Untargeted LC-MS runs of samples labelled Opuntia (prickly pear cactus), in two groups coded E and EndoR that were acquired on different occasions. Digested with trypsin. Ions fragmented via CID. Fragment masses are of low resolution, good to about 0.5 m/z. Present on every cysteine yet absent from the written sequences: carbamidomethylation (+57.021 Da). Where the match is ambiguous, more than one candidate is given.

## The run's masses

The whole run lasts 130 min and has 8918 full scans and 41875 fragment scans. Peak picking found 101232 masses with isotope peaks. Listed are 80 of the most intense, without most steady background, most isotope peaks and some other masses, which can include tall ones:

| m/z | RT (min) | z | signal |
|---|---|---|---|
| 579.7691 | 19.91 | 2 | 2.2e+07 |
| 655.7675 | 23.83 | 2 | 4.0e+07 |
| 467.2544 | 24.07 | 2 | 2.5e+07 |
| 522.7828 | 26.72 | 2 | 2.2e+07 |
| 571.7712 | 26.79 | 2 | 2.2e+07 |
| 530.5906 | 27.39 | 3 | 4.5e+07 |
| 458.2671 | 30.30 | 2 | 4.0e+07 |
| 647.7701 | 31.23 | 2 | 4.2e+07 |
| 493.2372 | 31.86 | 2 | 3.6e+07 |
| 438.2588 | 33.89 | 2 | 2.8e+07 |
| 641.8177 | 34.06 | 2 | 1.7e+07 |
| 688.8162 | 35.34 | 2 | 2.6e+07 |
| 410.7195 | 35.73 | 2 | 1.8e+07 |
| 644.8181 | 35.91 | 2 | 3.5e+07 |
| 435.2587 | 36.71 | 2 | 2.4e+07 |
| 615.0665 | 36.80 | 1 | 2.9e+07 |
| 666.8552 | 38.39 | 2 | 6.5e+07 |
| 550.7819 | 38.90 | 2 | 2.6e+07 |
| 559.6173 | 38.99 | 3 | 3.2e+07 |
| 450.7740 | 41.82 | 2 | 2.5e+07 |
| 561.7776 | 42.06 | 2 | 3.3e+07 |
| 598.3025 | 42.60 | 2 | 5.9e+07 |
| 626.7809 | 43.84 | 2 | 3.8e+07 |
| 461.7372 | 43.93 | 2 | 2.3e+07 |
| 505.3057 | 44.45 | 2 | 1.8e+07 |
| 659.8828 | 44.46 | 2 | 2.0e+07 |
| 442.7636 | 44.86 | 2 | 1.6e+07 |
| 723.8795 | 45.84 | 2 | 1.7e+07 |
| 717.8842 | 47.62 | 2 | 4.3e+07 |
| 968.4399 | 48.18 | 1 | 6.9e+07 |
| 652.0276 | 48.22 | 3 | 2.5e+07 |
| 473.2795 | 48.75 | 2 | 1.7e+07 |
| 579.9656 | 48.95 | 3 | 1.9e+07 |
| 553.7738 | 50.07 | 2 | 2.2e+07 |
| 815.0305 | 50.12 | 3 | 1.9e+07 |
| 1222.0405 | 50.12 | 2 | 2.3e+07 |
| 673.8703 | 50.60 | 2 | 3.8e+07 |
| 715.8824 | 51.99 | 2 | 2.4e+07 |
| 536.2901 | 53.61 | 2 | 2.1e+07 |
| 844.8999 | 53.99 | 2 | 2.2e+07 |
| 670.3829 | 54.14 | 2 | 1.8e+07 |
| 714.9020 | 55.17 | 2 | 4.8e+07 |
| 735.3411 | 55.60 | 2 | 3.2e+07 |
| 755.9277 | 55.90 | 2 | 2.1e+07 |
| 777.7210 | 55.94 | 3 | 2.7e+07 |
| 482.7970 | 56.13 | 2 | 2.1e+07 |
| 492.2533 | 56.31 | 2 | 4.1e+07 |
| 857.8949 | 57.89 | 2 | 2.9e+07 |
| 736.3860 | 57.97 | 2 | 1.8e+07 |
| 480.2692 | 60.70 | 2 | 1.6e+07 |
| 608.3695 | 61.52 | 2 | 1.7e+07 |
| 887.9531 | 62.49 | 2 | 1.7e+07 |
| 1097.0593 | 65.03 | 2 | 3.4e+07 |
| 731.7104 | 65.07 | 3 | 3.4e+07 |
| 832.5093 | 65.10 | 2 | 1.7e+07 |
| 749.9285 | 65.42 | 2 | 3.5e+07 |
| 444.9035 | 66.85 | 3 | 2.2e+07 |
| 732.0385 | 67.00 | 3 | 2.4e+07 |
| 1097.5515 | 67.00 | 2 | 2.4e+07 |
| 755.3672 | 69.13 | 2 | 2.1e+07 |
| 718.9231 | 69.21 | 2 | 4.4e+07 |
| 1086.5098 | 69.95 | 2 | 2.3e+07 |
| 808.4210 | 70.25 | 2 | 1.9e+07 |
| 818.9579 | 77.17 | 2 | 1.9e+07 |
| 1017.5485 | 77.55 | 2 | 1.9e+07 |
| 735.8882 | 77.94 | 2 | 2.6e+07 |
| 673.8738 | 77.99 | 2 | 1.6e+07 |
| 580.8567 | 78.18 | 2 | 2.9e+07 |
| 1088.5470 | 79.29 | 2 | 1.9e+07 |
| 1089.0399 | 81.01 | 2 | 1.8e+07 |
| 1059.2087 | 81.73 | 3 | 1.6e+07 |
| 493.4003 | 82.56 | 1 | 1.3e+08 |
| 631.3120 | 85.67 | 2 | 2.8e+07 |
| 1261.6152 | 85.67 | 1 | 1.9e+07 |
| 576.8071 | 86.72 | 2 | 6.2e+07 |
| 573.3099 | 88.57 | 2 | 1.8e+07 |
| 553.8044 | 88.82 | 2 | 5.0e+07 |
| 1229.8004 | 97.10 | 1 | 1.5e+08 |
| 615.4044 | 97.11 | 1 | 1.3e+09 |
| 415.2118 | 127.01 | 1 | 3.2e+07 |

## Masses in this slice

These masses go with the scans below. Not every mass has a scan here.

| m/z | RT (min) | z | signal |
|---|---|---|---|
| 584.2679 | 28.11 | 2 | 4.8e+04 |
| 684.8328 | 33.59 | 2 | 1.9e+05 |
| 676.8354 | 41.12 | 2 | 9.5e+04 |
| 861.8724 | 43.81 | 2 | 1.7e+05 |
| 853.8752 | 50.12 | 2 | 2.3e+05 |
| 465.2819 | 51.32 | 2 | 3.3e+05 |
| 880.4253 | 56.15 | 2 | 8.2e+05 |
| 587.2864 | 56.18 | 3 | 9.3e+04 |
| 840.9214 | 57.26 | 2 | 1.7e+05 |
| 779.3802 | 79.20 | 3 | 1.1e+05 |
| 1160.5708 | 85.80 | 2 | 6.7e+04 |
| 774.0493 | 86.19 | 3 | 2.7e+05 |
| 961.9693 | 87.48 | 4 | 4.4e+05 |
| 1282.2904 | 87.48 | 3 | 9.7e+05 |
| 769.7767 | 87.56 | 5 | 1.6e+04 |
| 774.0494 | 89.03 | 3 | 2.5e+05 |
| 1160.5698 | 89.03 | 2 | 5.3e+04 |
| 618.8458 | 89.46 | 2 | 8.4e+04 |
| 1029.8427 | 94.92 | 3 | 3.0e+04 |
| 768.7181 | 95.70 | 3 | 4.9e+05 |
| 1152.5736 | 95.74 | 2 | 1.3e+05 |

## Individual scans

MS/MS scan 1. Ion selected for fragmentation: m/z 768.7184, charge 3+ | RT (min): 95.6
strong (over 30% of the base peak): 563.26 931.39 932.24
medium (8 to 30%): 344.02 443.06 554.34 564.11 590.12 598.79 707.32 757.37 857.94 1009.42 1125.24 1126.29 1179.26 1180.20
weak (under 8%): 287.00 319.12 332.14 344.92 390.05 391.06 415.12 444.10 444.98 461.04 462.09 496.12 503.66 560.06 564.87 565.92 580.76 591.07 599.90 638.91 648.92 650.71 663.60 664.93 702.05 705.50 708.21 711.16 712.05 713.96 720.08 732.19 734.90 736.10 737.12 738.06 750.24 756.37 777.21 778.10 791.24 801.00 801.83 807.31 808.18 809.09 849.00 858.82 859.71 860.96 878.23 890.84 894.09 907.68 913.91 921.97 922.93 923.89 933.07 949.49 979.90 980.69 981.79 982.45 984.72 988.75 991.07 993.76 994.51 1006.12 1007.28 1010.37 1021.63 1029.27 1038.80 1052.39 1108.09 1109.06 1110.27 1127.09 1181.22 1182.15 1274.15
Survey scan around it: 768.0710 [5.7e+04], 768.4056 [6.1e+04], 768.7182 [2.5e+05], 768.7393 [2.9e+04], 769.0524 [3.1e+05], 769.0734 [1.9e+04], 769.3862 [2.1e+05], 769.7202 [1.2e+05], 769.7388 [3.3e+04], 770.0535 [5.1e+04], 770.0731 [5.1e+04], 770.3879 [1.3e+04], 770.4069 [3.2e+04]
Shortlist:
1) (+42.01)-MLGVFNSSMVAPPEELVAAGSR: very strong
Assignments: 287.00 (b2), 319.12 (y3), 344.02 (b3), 390.05 (y4), 443.06 (b4), 461.04 (y5), 462.09 (y5 13C), 554.34 (y11-H2O++), 560.06 (y6), 563.26 (y11++), 590.12 (b5 or b11++), 598.79 (y12++), 713.96 (y14++), 757.37 (y15++), 791.24 (b7), 857.94 (y17++), 878.23 (b8), 931.39 (y9 or y18++), 1009.42 (y20++ or b9), 1125.24 (y11), 1179.26 (b11), 1180.20 (b11 13C)

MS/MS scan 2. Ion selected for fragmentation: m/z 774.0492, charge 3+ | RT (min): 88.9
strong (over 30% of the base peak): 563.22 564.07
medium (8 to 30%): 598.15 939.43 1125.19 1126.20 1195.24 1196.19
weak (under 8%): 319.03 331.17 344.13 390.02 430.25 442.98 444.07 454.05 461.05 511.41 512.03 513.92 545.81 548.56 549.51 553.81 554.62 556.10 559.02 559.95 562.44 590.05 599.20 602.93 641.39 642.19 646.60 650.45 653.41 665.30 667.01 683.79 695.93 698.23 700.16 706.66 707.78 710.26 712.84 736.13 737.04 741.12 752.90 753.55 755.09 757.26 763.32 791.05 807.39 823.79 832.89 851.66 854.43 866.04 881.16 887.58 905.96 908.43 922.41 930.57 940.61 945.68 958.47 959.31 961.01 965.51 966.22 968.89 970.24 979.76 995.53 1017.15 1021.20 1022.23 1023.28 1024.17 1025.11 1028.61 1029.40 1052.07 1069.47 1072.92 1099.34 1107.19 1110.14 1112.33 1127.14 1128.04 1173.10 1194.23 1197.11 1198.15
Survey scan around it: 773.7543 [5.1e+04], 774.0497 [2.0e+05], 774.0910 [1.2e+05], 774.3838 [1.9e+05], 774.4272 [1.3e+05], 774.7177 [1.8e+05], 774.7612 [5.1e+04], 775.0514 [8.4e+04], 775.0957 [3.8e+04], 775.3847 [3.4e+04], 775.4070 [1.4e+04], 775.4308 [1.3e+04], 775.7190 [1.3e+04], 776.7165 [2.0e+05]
Against scan 1, the neutral mass is about 15.99 Da heavier. The peaks in common include that scan's b7, y3, y4, y5, y11 and y11++. Shifted by that mass: scan 1's b11 to 1195.24.
Shortlist:
1) (+42.01)-MLGVFNSSM(+15.99)VAPPEELVAAGSR: very strong
Assignments: 319.03 (y3), 390.02 (y4), 461.05 (y5), 563.22 (y11++), 590.05 (b5), 598.15 (b11++), 791.05 (b7), 939.43 (y18++), 1025.11 (b9), 1125.19 (y11), 1126.20 (y11 13C), 1195.24 (b11), 1196.19 (b11 13C)

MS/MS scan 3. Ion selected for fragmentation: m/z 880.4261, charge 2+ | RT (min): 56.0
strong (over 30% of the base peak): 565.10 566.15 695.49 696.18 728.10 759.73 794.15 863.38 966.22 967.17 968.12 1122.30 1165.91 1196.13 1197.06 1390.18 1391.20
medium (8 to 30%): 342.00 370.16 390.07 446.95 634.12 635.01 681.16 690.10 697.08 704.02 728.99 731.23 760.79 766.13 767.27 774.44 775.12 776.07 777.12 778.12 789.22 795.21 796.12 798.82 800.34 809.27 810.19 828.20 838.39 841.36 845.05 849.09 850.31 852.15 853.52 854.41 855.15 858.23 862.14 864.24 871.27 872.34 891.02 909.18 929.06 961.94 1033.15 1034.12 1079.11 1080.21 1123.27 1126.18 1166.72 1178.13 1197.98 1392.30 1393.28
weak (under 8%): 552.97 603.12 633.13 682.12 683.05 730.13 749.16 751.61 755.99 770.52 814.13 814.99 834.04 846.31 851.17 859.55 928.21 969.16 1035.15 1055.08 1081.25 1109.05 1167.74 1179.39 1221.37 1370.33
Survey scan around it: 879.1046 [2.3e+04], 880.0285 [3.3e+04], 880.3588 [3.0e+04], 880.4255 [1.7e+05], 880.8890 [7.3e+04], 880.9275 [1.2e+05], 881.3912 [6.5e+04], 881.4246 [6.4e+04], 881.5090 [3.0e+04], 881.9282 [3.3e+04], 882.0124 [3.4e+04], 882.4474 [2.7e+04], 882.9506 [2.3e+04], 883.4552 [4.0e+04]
Shortlist:
1) AAVGAPDVLGDCPFSQR: very strong
Assignments: 342.00 (a5), 390.07 (y3), 634.12 (y5), 681.16 (b8), 682.12 (b8 13C), 696.18 (y12++), 731.23 (y13++), 759.73 (y14++), 777.12 (y6-NH3), 778.12 (y6-NH3 13C), 794.15 (y6), 795.21 (y6 13C), 809.27 (y15++), 871.27 (precursor-H2O++), 909.18 (y7), 966.22 (y8), 967.17 (y8 13C), 1079.11 (y9), 1080.21 (y9 13C), 1126.18 (b12), 1370.33 (b14)

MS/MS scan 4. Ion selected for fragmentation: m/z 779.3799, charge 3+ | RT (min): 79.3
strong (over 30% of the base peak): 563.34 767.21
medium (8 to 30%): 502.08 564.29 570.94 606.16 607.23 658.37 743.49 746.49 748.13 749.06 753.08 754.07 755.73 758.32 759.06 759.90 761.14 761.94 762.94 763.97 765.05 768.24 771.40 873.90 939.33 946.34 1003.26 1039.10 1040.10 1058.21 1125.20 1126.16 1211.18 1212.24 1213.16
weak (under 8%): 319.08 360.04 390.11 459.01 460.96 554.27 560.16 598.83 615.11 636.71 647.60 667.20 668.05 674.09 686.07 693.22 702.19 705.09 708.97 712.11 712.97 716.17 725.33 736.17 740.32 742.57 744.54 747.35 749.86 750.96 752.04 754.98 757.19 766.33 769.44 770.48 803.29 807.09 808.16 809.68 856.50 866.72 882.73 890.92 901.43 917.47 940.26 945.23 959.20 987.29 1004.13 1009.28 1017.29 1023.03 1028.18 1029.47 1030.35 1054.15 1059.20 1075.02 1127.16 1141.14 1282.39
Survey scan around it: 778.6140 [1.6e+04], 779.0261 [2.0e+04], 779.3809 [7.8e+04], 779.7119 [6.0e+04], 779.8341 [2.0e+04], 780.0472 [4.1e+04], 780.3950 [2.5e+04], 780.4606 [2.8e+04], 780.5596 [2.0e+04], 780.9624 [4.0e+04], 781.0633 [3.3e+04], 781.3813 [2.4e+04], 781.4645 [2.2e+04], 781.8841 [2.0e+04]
Against scan 2, this peptide measures about 15.99 Da heavier. Shared peaks include scan 2's y5, y11, y11++ and y18++. Shifted by that mass: that scan's b7 to 807.09, b11 to 1211.18.
Shortlist:
1) (+42.01)-M(+15.99)LGVFNSSM(+15.99)VAPPEELVAAGSR: very strong
Assignments: 459.01 (b4), 460.96 (y5), 560.16 (y6), 563.34 (y11++), 606.16 (b11++ or b5), 807.09 (b7), 939.33 (y18++), 1017.29 (y20++), 1028.18 (y10), 1125.20 (y11), 1126.16 (y11 13C), 1211.18 (b11), 1212.24 (b11 13C)

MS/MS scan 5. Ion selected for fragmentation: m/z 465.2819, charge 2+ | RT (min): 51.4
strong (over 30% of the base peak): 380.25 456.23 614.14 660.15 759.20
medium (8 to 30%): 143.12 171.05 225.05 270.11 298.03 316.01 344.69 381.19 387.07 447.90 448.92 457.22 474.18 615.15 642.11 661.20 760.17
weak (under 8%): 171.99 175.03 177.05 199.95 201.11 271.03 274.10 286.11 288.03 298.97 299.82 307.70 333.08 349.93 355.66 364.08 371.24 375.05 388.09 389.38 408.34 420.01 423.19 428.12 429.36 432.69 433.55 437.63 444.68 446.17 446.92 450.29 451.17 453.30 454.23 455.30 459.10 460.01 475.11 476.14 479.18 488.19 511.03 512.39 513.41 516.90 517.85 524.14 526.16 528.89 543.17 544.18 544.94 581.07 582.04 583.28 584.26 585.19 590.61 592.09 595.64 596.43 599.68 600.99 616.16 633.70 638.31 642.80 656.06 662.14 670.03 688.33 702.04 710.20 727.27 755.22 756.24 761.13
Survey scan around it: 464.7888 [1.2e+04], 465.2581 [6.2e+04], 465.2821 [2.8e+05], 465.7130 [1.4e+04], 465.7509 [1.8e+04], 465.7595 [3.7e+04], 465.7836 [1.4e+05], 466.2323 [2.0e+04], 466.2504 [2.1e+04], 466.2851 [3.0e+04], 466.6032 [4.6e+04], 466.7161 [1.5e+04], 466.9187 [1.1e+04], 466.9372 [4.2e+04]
Shortlist:
1) AVVWSIVR: very strong
Assignments: 143.12 (a2), 171.05 (b2), 175.03 (y1), 270.11 (b3), 274.10 (y2), 380.25 (y6++), 387.07 (y3), 388.09 (y3 13C), 474.18 (y4), 475.11 (y4 13C), 543.17 (b5), 544.18 (b5 13C), 638.31 (b6-H2O), 660.15 (y5), 661.20 (y5 13C), 759.20 (y6), 760.17 (y6 13C)

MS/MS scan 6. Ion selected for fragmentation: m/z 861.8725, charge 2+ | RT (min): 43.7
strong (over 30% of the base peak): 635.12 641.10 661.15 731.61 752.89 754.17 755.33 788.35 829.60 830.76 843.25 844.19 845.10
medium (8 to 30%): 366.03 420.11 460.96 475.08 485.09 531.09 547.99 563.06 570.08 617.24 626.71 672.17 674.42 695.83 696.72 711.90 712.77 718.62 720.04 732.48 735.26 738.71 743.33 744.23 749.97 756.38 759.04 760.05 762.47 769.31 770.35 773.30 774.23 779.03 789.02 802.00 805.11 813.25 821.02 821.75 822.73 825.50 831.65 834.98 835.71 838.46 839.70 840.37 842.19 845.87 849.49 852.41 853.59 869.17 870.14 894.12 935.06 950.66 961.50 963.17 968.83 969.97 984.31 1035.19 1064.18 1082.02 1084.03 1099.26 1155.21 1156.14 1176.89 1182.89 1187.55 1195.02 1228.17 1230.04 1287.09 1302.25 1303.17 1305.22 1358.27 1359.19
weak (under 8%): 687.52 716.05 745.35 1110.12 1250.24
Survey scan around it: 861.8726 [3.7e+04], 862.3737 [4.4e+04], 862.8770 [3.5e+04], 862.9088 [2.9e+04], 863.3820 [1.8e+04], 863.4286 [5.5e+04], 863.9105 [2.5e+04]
Shortlist:
1) IRIEEIDDDEEM(+15.99)AE: very strong
Assignments: 366.03 (y3), 641.10 (b5), 752.89 (b12++), 754.17 (b6), 788.35 (b13++), 852.41 (b7-NH3)

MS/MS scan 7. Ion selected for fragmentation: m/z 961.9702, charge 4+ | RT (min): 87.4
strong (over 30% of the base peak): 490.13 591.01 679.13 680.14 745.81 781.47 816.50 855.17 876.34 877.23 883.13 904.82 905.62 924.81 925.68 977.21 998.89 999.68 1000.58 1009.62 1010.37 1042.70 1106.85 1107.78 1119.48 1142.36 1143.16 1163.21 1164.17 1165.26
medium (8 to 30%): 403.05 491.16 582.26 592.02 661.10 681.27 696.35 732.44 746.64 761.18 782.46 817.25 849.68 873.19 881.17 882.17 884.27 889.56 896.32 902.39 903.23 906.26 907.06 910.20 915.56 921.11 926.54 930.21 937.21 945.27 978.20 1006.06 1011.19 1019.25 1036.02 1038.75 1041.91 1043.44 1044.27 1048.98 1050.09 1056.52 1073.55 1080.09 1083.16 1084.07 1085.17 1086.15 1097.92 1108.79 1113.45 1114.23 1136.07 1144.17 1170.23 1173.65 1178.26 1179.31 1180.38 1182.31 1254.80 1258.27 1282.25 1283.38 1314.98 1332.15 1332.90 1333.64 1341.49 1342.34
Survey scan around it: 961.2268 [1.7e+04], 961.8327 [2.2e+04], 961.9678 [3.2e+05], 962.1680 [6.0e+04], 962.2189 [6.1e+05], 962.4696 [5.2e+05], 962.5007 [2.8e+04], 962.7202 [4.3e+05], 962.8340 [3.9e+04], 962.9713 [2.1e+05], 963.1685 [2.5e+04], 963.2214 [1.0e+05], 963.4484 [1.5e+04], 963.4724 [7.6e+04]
Shortlist:
1) VTPQPGVPSEEAGAAVAAESSTGTWTTVWTDGLTSLDR: strong
Assignments: 403.05 (y3), 490.13 (y4), 491.16 (y4 13C), 591.01 (y5), 592.02 (y5 13C), 679.13 (b7), 680.14 (b7 13C), 761.18 (y7), 876.34 (y8), 881.17 (b19++), 904.82 (y16++), 924.81 (b20++), 977.21 (y9), 978.20 (y9 13C), 998.89 (y18++), 1042.70 (y19++), 1097.92 (b24++ or y20-H2O++), 1106.85 (y20++), 1142.36 (y21++), 1163.21 (y10), 1164.17 (y10 13C), 1341.49 (b28++)

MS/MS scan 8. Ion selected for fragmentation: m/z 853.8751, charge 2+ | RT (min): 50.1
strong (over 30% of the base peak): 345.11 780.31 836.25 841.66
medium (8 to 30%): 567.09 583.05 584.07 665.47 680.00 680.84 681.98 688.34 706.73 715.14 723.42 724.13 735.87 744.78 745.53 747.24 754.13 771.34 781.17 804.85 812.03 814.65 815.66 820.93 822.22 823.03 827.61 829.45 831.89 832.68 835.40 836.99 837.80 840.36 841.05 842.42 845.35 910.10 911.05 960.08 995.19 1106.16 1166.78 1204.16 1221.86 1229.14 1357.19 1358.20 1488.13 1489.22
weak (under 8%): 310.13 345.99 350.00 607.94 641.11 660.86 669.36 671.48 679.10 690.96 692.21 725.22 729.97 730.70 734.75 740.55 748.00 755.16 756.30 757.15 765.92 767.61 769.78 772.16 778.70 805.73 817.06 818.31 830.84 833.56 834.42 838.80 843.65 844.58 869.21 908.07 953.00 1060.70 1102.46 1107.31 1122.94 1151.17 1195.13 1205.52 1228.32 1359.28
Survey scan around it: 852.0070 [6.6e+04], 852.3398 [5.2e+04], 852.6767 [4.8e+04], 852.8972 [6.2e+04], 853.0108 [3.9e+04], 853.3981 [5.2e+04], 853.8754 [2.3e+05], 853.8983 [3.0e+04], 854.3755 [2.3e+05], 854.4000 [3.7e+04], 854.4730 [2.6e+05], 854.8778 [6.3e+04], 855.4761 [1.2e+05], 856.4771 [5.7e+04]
Against scan 6, this peptide measures about 15.99 Da lighter. The peaks in common include that scan's b5 and b6. Shifted by that mass, divided by the ion's charge: scan 6's b12++ to 744.78, b13++ to 780.31, y3 to 350.00.
Shortlist:
1) IRIEEIDDDEEMAE: very strong
Assignments: 350.00 (y3), 607.94 (y5), 641.11 (b5), 744.78 (b12++), 754.13 (b6), 755.16 (b6 13C), 780.31 (b13++), 837.80 (y7), 838.80 (y7 13C), 869.21 (b7), 953.00 (y8), 1195.13 (y10), 1228.32 (b10), 1357.19 (b11)

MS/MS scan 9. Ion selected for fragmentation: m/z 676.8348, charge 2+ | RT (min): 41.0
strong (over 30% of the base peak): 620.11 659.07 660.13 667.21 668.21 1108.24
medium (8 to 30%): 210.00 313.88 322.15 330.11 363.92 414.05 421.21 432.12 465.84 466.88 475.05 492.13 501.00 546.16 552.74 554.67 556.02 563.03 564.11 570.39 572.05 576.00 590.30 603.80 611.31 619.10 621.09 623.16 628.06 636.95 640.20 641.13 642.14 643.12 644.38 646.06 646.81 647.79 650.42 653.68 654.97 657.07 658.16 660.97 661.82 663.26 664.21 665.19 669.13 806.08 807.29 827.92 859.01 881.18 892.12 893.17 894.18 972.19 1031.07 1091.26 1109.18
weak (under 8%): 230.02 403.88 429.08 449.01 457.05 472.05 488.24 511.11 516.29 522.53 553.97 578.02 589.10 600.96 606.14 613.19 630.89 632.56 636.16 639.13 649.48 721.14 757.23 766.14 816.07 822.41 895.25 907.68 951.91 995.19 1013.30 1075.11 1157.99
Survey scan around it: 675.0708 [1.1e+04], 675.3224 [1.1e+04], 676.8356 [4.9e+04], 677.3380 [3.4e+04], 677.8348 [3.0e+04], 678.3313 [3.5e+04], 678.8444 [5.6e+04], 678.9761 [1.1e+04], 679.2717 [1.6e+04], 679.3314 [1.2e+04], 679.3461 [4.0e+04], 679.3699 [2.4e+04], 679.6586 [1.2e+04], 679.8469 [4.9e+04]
Shortlist:
1) LMGGTSEGGAAVFR: very strong
Assignments: 322.15 (y2), 421.21 (y3), 475.05 (y4-NH3), 492.13 (y4), 554.67 (y12++), 563.03 (y5), 620.11 (y6), 621.09 (y6 13C), 658.16 (b7-H2O), 660.13 (y7-NH3), 660.97 (y7-NH3 13C), 806.08 (y8), 893.17 (y9), 894.18 (y9 13C), 1013.30 (b12-H2O), 1031.07 (b12), 1091.26 (y12-NH3), 1108.24 (y12), 1109.18 (y12 13C)

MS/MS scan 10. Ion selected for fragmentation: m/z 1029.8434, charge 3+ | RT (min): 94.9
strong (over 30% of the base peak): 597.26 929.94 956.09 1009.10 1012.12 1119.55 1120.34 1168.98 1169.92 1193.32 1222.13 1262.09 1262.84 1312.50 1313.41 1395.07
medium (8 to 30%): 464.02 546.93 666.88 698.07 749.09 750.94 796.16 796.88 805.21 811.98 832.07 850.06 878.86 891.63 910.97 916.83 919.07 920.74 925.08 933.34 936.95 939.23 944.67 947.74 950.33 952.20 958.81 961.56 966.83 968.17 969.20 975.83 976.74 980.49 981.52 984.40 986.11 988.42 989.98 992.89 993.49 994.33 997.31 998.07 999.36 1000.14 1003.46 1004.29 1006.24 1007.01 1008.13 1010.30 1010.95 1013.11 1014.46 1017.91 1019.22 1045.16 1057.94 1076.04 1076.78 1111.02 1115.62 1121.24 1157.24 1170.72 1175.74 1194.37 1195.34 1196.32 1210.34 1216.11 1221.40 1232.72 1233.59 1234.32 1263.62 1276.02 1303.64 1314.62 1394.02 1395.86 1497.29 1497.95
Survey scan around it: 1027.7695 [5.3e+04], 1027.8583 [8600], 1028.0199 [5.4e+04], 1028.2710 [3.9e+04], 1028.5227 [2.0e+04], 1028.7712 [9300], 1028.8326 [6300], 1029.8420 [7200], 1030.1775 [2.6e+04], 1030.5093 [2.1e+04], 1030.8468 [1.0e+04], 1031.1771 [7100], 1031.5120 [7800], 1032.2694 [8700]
Shortlist:
1) N(+0.98)GGAYTGEVSAEM(+15.99)LVDLGIPWVIIGHSER: strong
Assignments: 597.26 (y10++), 749.09 (b15++), 891.63 (b18++), 929.94 (y25+++), 1076.04 (y19++), 1119.55 (y20++), 1168.98 (y21++), 1262.09 (y23++), 1312.50 (y24++)

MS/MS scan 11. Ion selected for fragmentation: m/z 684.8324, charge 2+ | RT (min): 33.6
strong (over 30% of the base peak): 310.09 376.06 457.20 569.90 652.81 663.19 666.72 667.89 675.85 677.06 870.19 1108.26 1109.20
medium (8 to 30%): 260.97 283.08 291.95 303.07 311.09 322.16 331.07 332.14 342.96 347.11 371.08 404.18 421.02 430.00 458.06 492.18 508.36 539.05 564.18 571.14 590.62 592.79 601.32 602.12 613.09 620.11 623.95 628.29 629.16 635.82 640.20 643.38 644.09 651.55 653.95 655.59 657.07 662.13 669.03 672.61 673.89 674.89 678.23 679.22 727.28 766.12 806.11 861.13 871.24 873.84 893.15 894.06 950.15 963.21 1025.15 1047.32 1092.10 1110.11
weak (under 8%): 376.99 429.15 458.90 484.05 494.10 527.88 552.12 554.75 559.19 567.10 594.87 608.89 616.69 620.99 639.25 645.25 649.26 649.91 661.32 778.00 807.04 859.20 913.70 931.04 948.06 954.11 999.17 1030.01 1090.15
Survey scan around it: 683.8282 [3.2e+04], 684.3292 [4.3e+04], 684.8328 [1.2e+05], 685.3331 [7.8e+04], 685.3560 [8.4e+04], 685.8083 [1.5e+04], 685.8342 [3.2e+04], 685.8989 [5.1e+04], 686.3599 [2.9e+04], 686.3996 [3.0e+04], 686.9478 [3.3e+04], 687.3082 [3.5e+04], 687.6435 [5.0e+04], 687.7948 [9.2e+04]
Relative to scan 9, this peptide measures about 16.00 Da heavier. Recurring here: that scan's y3, y4, y6, y9, y12 and y12++. Shifted by that mass: scan 9's b12 to 1047.32.
Shortlist:
1) LM(+15.99)GGTSEGGAAVFR: very strong
Assignments: 260.97 (b2), 421.02 (y3), 492.18 (y4), 554.75 (y12++), 602.12 (y6-H2O), 620.11 (y6), 628.29 (y13++), 675.85 (precursor-H2O++), 778.00 (a9), 806.11 (b9 or y8), 859.20 (b10-H2O), 893.15 (y9), 948.06 (b11), 1047.32 (b12), 1090.15 (y12-H2O), 1108.26 (y12), 1109.20 (y12 13C)

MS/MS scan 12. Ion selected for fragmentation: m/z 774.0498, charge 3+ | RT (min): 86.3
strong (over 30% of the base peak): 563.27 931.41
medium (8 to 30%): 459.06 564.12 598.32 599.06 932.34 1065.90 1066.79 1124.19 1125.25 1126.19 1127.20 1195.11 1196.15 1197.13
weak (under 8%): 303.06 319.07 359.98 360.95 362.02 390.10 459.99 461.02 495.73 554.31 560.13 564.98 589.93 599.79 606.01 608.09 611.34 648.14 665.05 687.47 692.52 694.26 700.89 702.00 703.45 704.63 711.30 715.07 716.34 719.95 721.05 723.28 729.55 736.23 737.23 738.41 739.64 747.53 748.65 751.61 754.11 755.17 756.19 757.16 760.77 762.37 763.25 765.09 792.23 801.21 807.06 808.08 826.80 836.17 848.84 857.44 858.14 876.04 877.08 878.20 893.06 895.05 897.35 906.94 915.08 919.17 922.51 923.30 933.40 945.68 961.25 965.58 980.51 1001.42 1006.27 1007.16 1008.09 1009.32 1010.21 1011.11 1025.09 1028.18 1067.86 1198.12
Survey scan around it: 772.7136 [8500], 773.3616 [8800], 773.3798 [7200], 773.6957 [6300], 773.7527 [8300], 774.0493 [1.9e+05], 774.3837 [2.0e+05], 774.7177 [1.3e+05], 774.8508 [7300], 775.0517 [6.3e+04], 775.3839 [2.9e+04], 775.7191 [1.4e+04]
Same precursor as scan 2, but 3 min earlier. A modification may sit on another residue here, which would move the fragments between the two sites. Shared peaks include scan 2's b11, b11++, y3, y4, y5, y11 and y11++.
Shortlist:
1) (+42.01)-M(+15.99)LGVFNSSMVAPPEELVAAGSR: very strong
Assignments: 319.07 (y3), 359.98 (b3), 360.95 (b3 13C), 390.10 (y4), 459.06 (b4), 459.99 (b4 13C), 461.02 (y5), 563.27 (y11++), 598.32 (b11++), 599.06 (y12++), 606.01 (b5), 648.14 (y13++), 719.95 (b6), 757.16 (y15++), 807.06 (b7), 931.41 (y18++ or y9), 1007.16 (b9-H2O), 1008.09 (b9-H2O 13C), 1009.32 (y20++), 1065.90 (y21++), 1124.19 (b10), 1125.25 (y11), 1126.19 (y11 13C), 1195.11 (b11), 1196.15 (y12), 1197.13 (y12 13C)

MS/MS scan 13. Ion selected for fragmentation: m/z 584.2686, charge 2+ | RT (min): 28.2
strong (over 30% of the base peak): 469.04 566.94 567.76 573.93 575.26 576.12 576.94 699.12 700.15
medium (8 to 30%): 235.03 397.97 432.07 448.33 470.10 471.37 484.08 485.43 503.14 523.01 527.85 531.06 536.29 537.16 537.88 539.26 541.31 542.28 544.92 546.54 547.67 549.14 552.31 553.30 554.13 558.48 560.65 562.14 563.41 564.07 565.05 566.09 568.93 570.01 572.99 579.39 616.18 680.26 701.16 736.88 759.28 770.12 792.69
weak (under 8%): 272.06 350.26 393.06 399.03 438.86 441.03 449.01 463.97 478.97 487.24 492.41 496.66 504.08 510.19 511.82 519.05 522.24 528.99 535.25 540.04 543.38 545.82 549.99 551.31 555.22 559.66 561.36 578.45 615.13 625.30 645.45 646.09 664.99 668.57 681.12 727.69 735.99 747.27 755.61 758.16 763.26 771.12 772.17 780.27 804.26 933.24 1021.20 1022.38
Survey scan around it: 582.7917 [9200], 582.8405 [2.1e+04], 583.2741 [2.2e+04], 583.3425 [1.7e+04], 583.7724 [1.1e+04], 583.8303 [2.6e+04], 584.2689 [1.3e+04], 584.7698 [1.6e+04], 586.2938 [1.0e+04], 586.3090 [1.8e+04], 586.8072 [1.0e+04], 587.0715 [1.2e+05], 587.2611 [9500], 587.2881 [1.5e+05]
Shortlist:
1) M(+15.99)SYAPVACPR: very strong
Assignments: 235.03 (b2), 272.06 (y2), 397.97 (b3), 399.03 (b3 13C), 432.07 (y3), 441.03 (a4), 469.04 (b4), 470.10 (b4 13C), 503.14 (y4), 575.26 (precursor-H2O++), 699.12 (y6), 770.12 (y7), 771.12 (y7 13C), 933.24 (y8)

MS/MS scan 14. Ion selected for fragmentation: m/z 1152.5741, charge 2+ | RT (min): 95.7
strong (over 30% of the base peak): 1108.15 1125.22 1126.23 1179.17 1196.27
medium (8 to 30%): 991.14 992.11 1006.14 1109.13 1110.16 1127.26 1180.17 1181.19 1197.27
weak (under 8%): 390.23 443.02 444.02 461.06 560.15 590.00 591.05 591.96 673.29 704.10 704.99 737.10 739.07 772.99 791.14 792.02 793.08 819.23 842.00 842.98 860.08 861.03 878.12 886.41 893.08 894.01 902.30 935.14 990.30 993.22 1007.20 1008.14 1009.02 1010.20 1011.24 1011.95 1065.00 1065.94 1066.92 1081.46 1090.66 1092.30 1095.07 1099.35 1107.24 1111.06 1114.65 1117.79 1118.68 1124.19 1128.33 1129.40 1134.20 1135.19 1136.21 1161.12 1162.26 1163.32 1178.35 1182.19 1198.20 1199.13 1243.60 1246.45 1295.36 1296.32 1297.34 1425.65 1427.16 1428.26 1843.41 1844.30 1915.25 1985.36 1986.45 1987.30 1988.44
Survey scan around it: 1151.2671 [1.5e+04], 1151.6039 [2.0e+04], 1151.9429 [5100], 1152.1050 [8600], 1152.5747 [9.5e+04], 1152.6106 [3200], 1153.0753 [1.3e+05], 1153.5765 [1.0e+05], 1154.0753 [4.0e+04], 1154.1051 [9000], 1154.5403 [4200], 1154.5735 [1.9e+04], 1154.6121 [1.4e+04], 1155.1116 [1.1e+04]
Same neutral mass as scan 1, at another charge and at about the same time. Shared peaks include that scan's b7, b11, y5 and y11.
Shortlist:
1) (+42.01)-MLGVFNSSMVAPPEELVAAGSR: very strong
Assignments: 461.06 (y5), 590.00 (b5), 791.14 (b7), 792.02 (b7 13C), 860.08 (b8-H2O), 991.14 (b9-H2O), 1108.15 (b10), 1109.13 (b10 13C), 1125.22 (y11), 1126.23 (y11 13C), 1162.26 (b11-NH3), 1163.32 (b11-NH3 13C), 1179.17 (b11), 1180.17 (b11 13C), 1196.27 (y12), 1197.27 (y12 13C), 1295.36 (y13)

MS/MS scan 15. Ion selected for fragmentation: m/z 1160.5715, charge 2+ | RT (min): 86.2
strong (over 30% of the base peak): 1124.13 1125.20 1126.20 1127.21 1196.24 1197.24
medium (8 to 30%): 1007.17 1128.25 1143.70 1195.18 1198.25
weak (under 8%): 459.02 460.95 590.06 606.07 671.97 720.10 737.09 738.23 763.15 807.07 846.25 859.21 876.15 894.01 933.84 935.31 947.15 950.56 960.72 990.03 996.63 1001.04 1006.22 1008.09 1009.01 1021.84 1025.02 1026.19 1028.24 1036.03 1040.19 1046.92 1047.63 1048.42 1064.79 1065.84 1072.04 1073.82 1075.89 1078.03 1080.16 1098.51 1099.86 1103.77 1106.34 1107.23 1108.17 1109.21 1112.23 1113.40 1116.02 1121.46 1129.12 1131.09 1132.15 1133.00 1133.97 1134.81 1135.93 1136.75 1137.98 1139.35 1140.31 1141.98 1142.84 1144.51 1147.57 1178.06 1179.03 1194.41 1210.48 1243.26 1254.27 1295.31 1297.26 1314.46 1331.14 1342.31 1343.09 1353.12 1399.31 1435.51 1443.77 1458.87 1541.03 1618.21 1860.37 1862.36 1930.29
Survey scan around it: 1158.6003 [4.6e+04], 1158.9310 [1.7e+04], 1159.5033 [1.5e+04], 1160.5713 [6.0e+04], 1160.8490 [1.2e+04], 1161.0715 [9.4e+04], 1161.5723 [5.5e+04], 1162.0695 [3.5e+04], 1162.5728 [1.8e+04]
Same neutral mass as scan 12, at another charge and at about the same time. Shared peaks include scan 12's b6, b7, b10, b11, y5, y11 and y12.
Shortlist:
1) (+42.01)-M(+15.99)LGVFNSSMVAPPEELVAAGSR: very strong
Assignments: 460.95 (y5), 720.10 (b6), 807.07 (b7), 876.15 (b8-H2O), 894.01 (b8), 1007.17 (b9-H2O), 1028.24 (y10), 1106.34 (b10-H2O), 1108.17 (y11-NH3), 1109.21 (y11-NH3 13C), 1124.13 (b10), 1125.20 (y11), 1126.20 (y11 13C), 1195.18 (b11), 1196.24 (y12), 1197.24 (y12 13C), 1295.31 (y13)

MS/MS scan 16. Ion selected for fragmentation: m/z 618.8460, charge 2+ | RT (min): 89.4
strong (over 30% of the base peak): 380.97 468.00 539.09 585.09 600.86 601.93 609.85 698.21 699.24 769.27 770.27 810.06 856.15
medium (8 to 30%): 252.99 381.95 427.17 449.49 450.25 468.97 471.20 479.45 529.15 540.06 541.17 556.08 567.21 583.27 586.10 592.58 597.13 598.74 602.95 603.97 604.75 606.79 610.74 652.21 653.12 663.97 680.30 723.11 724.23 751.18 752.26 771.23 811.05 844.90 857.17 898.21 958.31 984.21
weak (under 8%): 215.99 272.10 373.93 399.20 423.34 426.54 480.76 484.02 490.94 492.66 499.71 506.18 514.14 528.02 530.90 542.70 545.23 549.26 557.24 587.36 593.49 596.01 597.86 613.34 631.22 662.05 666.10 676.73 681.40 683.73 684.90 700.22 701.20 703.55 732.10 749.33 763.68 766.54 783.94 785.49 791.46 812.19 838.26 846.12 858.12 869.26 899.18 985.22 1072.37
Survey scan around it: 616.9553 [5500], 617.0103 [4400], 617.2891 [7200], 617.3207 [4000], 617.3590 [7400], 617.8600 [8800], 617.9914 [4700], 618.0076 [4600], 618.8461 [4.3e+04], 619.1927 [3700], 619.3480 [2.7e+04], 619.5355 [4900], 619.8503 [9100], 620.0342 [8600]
Shortlist:
1) LSLLSALASQSF: very strong
Assignments: 252.99 (y2), 380.97 (y3), 381.95 (y3 13C), 399.20 (a4), 427.17 (b4), 468.00 (y4), 468.97 (y4 13C), 514.14 (b5), 539.09 (y5), 540.06 (y5 13C), 567.21 (b6-H2O), 585.09 (b6), 586.10 (b6 13C), 609.85 (precursor-H2O++), 652.21 (y6), 653.12 (y6 13C), 680.30 (b7-H2O), 681.40 (b7-H2O 13C), 698.21 (b7), 699.24 (b7 13C), 723.11 (y7), 724.23 (y7 13C), 751.18 (b8-H2O), 769.27 (b8), 770.27 (b8 13C), 810.06 (y8), 811.05 (y8 13C), 838.26 (b9-H2O), 856.15 (b9), 857.17 (b9 13C), 984.21 (b10), 985.22 (b10 13C)

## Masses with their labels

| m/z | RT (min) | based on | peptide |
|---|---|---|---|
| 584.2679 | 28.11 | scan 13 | M(+15.99)SYAPVACPR |
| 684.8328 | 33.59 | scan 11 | LM(+15.99)GGTSEGGAAVFR |
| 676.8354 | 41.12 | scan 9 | LMGGTSEGGAAVFR |
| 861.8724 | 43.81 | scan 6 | IRIEEIDDDEEM(+15.99)AE |
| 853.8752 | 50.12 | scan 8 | IRIEEIDDDEEMAE |
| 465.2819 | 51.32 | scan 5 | AVVWSIVR |
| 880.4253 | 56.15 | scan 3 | AAVGAPDVLGDCPFSQR |
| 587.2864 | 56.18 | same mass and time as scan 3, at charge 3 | AAVGAPDVLGDCPFSQR |
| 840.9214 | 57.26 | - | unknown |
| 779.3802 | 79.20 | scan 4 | (+42.01)-M(+15.99)LGVFNSSM(+15.99)VAPPEELVAAGSR |
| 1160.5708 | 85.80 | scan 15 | (+42.01)-M(+15.99)LGVFNSSMVAPPEELVAAGSR |
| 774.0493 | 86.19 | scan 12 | (+42.01)-M(+15.99)LGVFNSSMVAPPEELVAAGSR |
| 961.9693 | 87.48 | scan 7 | VTPQPGVPSEEAGAAVAAESSTGTWTTVWTDGLTSLDR |
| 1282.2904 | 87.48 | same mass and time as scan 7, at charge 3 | VTPQPGVPSEEAGAAVAAESSTGTWTTVWTDGLTSLDR |
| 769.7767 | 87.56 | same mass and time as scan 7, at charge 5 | VTPQPGVPSEEAGAAVAAESSTGTWTTVWTDGLTSLDR |
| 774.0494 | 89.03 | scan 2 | (+42.01)-MLGVFNSSM(+15.99)VAPPEELVAAGSR |
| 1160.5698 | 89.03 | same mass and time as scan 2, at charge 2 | (+42.01)-MLGVFNSSM(+15.99)VAPPEELVAAGSR |
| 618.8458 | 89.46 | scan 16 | LSLLSALASQSF |
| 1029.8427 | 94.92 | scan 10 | N(+0.98)GGAYTGEVSAEM(+15.99)LVDLGIPWVIIGHSER |
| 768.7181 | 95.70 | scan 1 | (+42.01)-MLGVFNSSMVAPPEELVAAGSR |
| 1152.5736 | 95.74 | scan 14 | (+42.01)-MLGVFNSSMVAPPEELVAAGSR |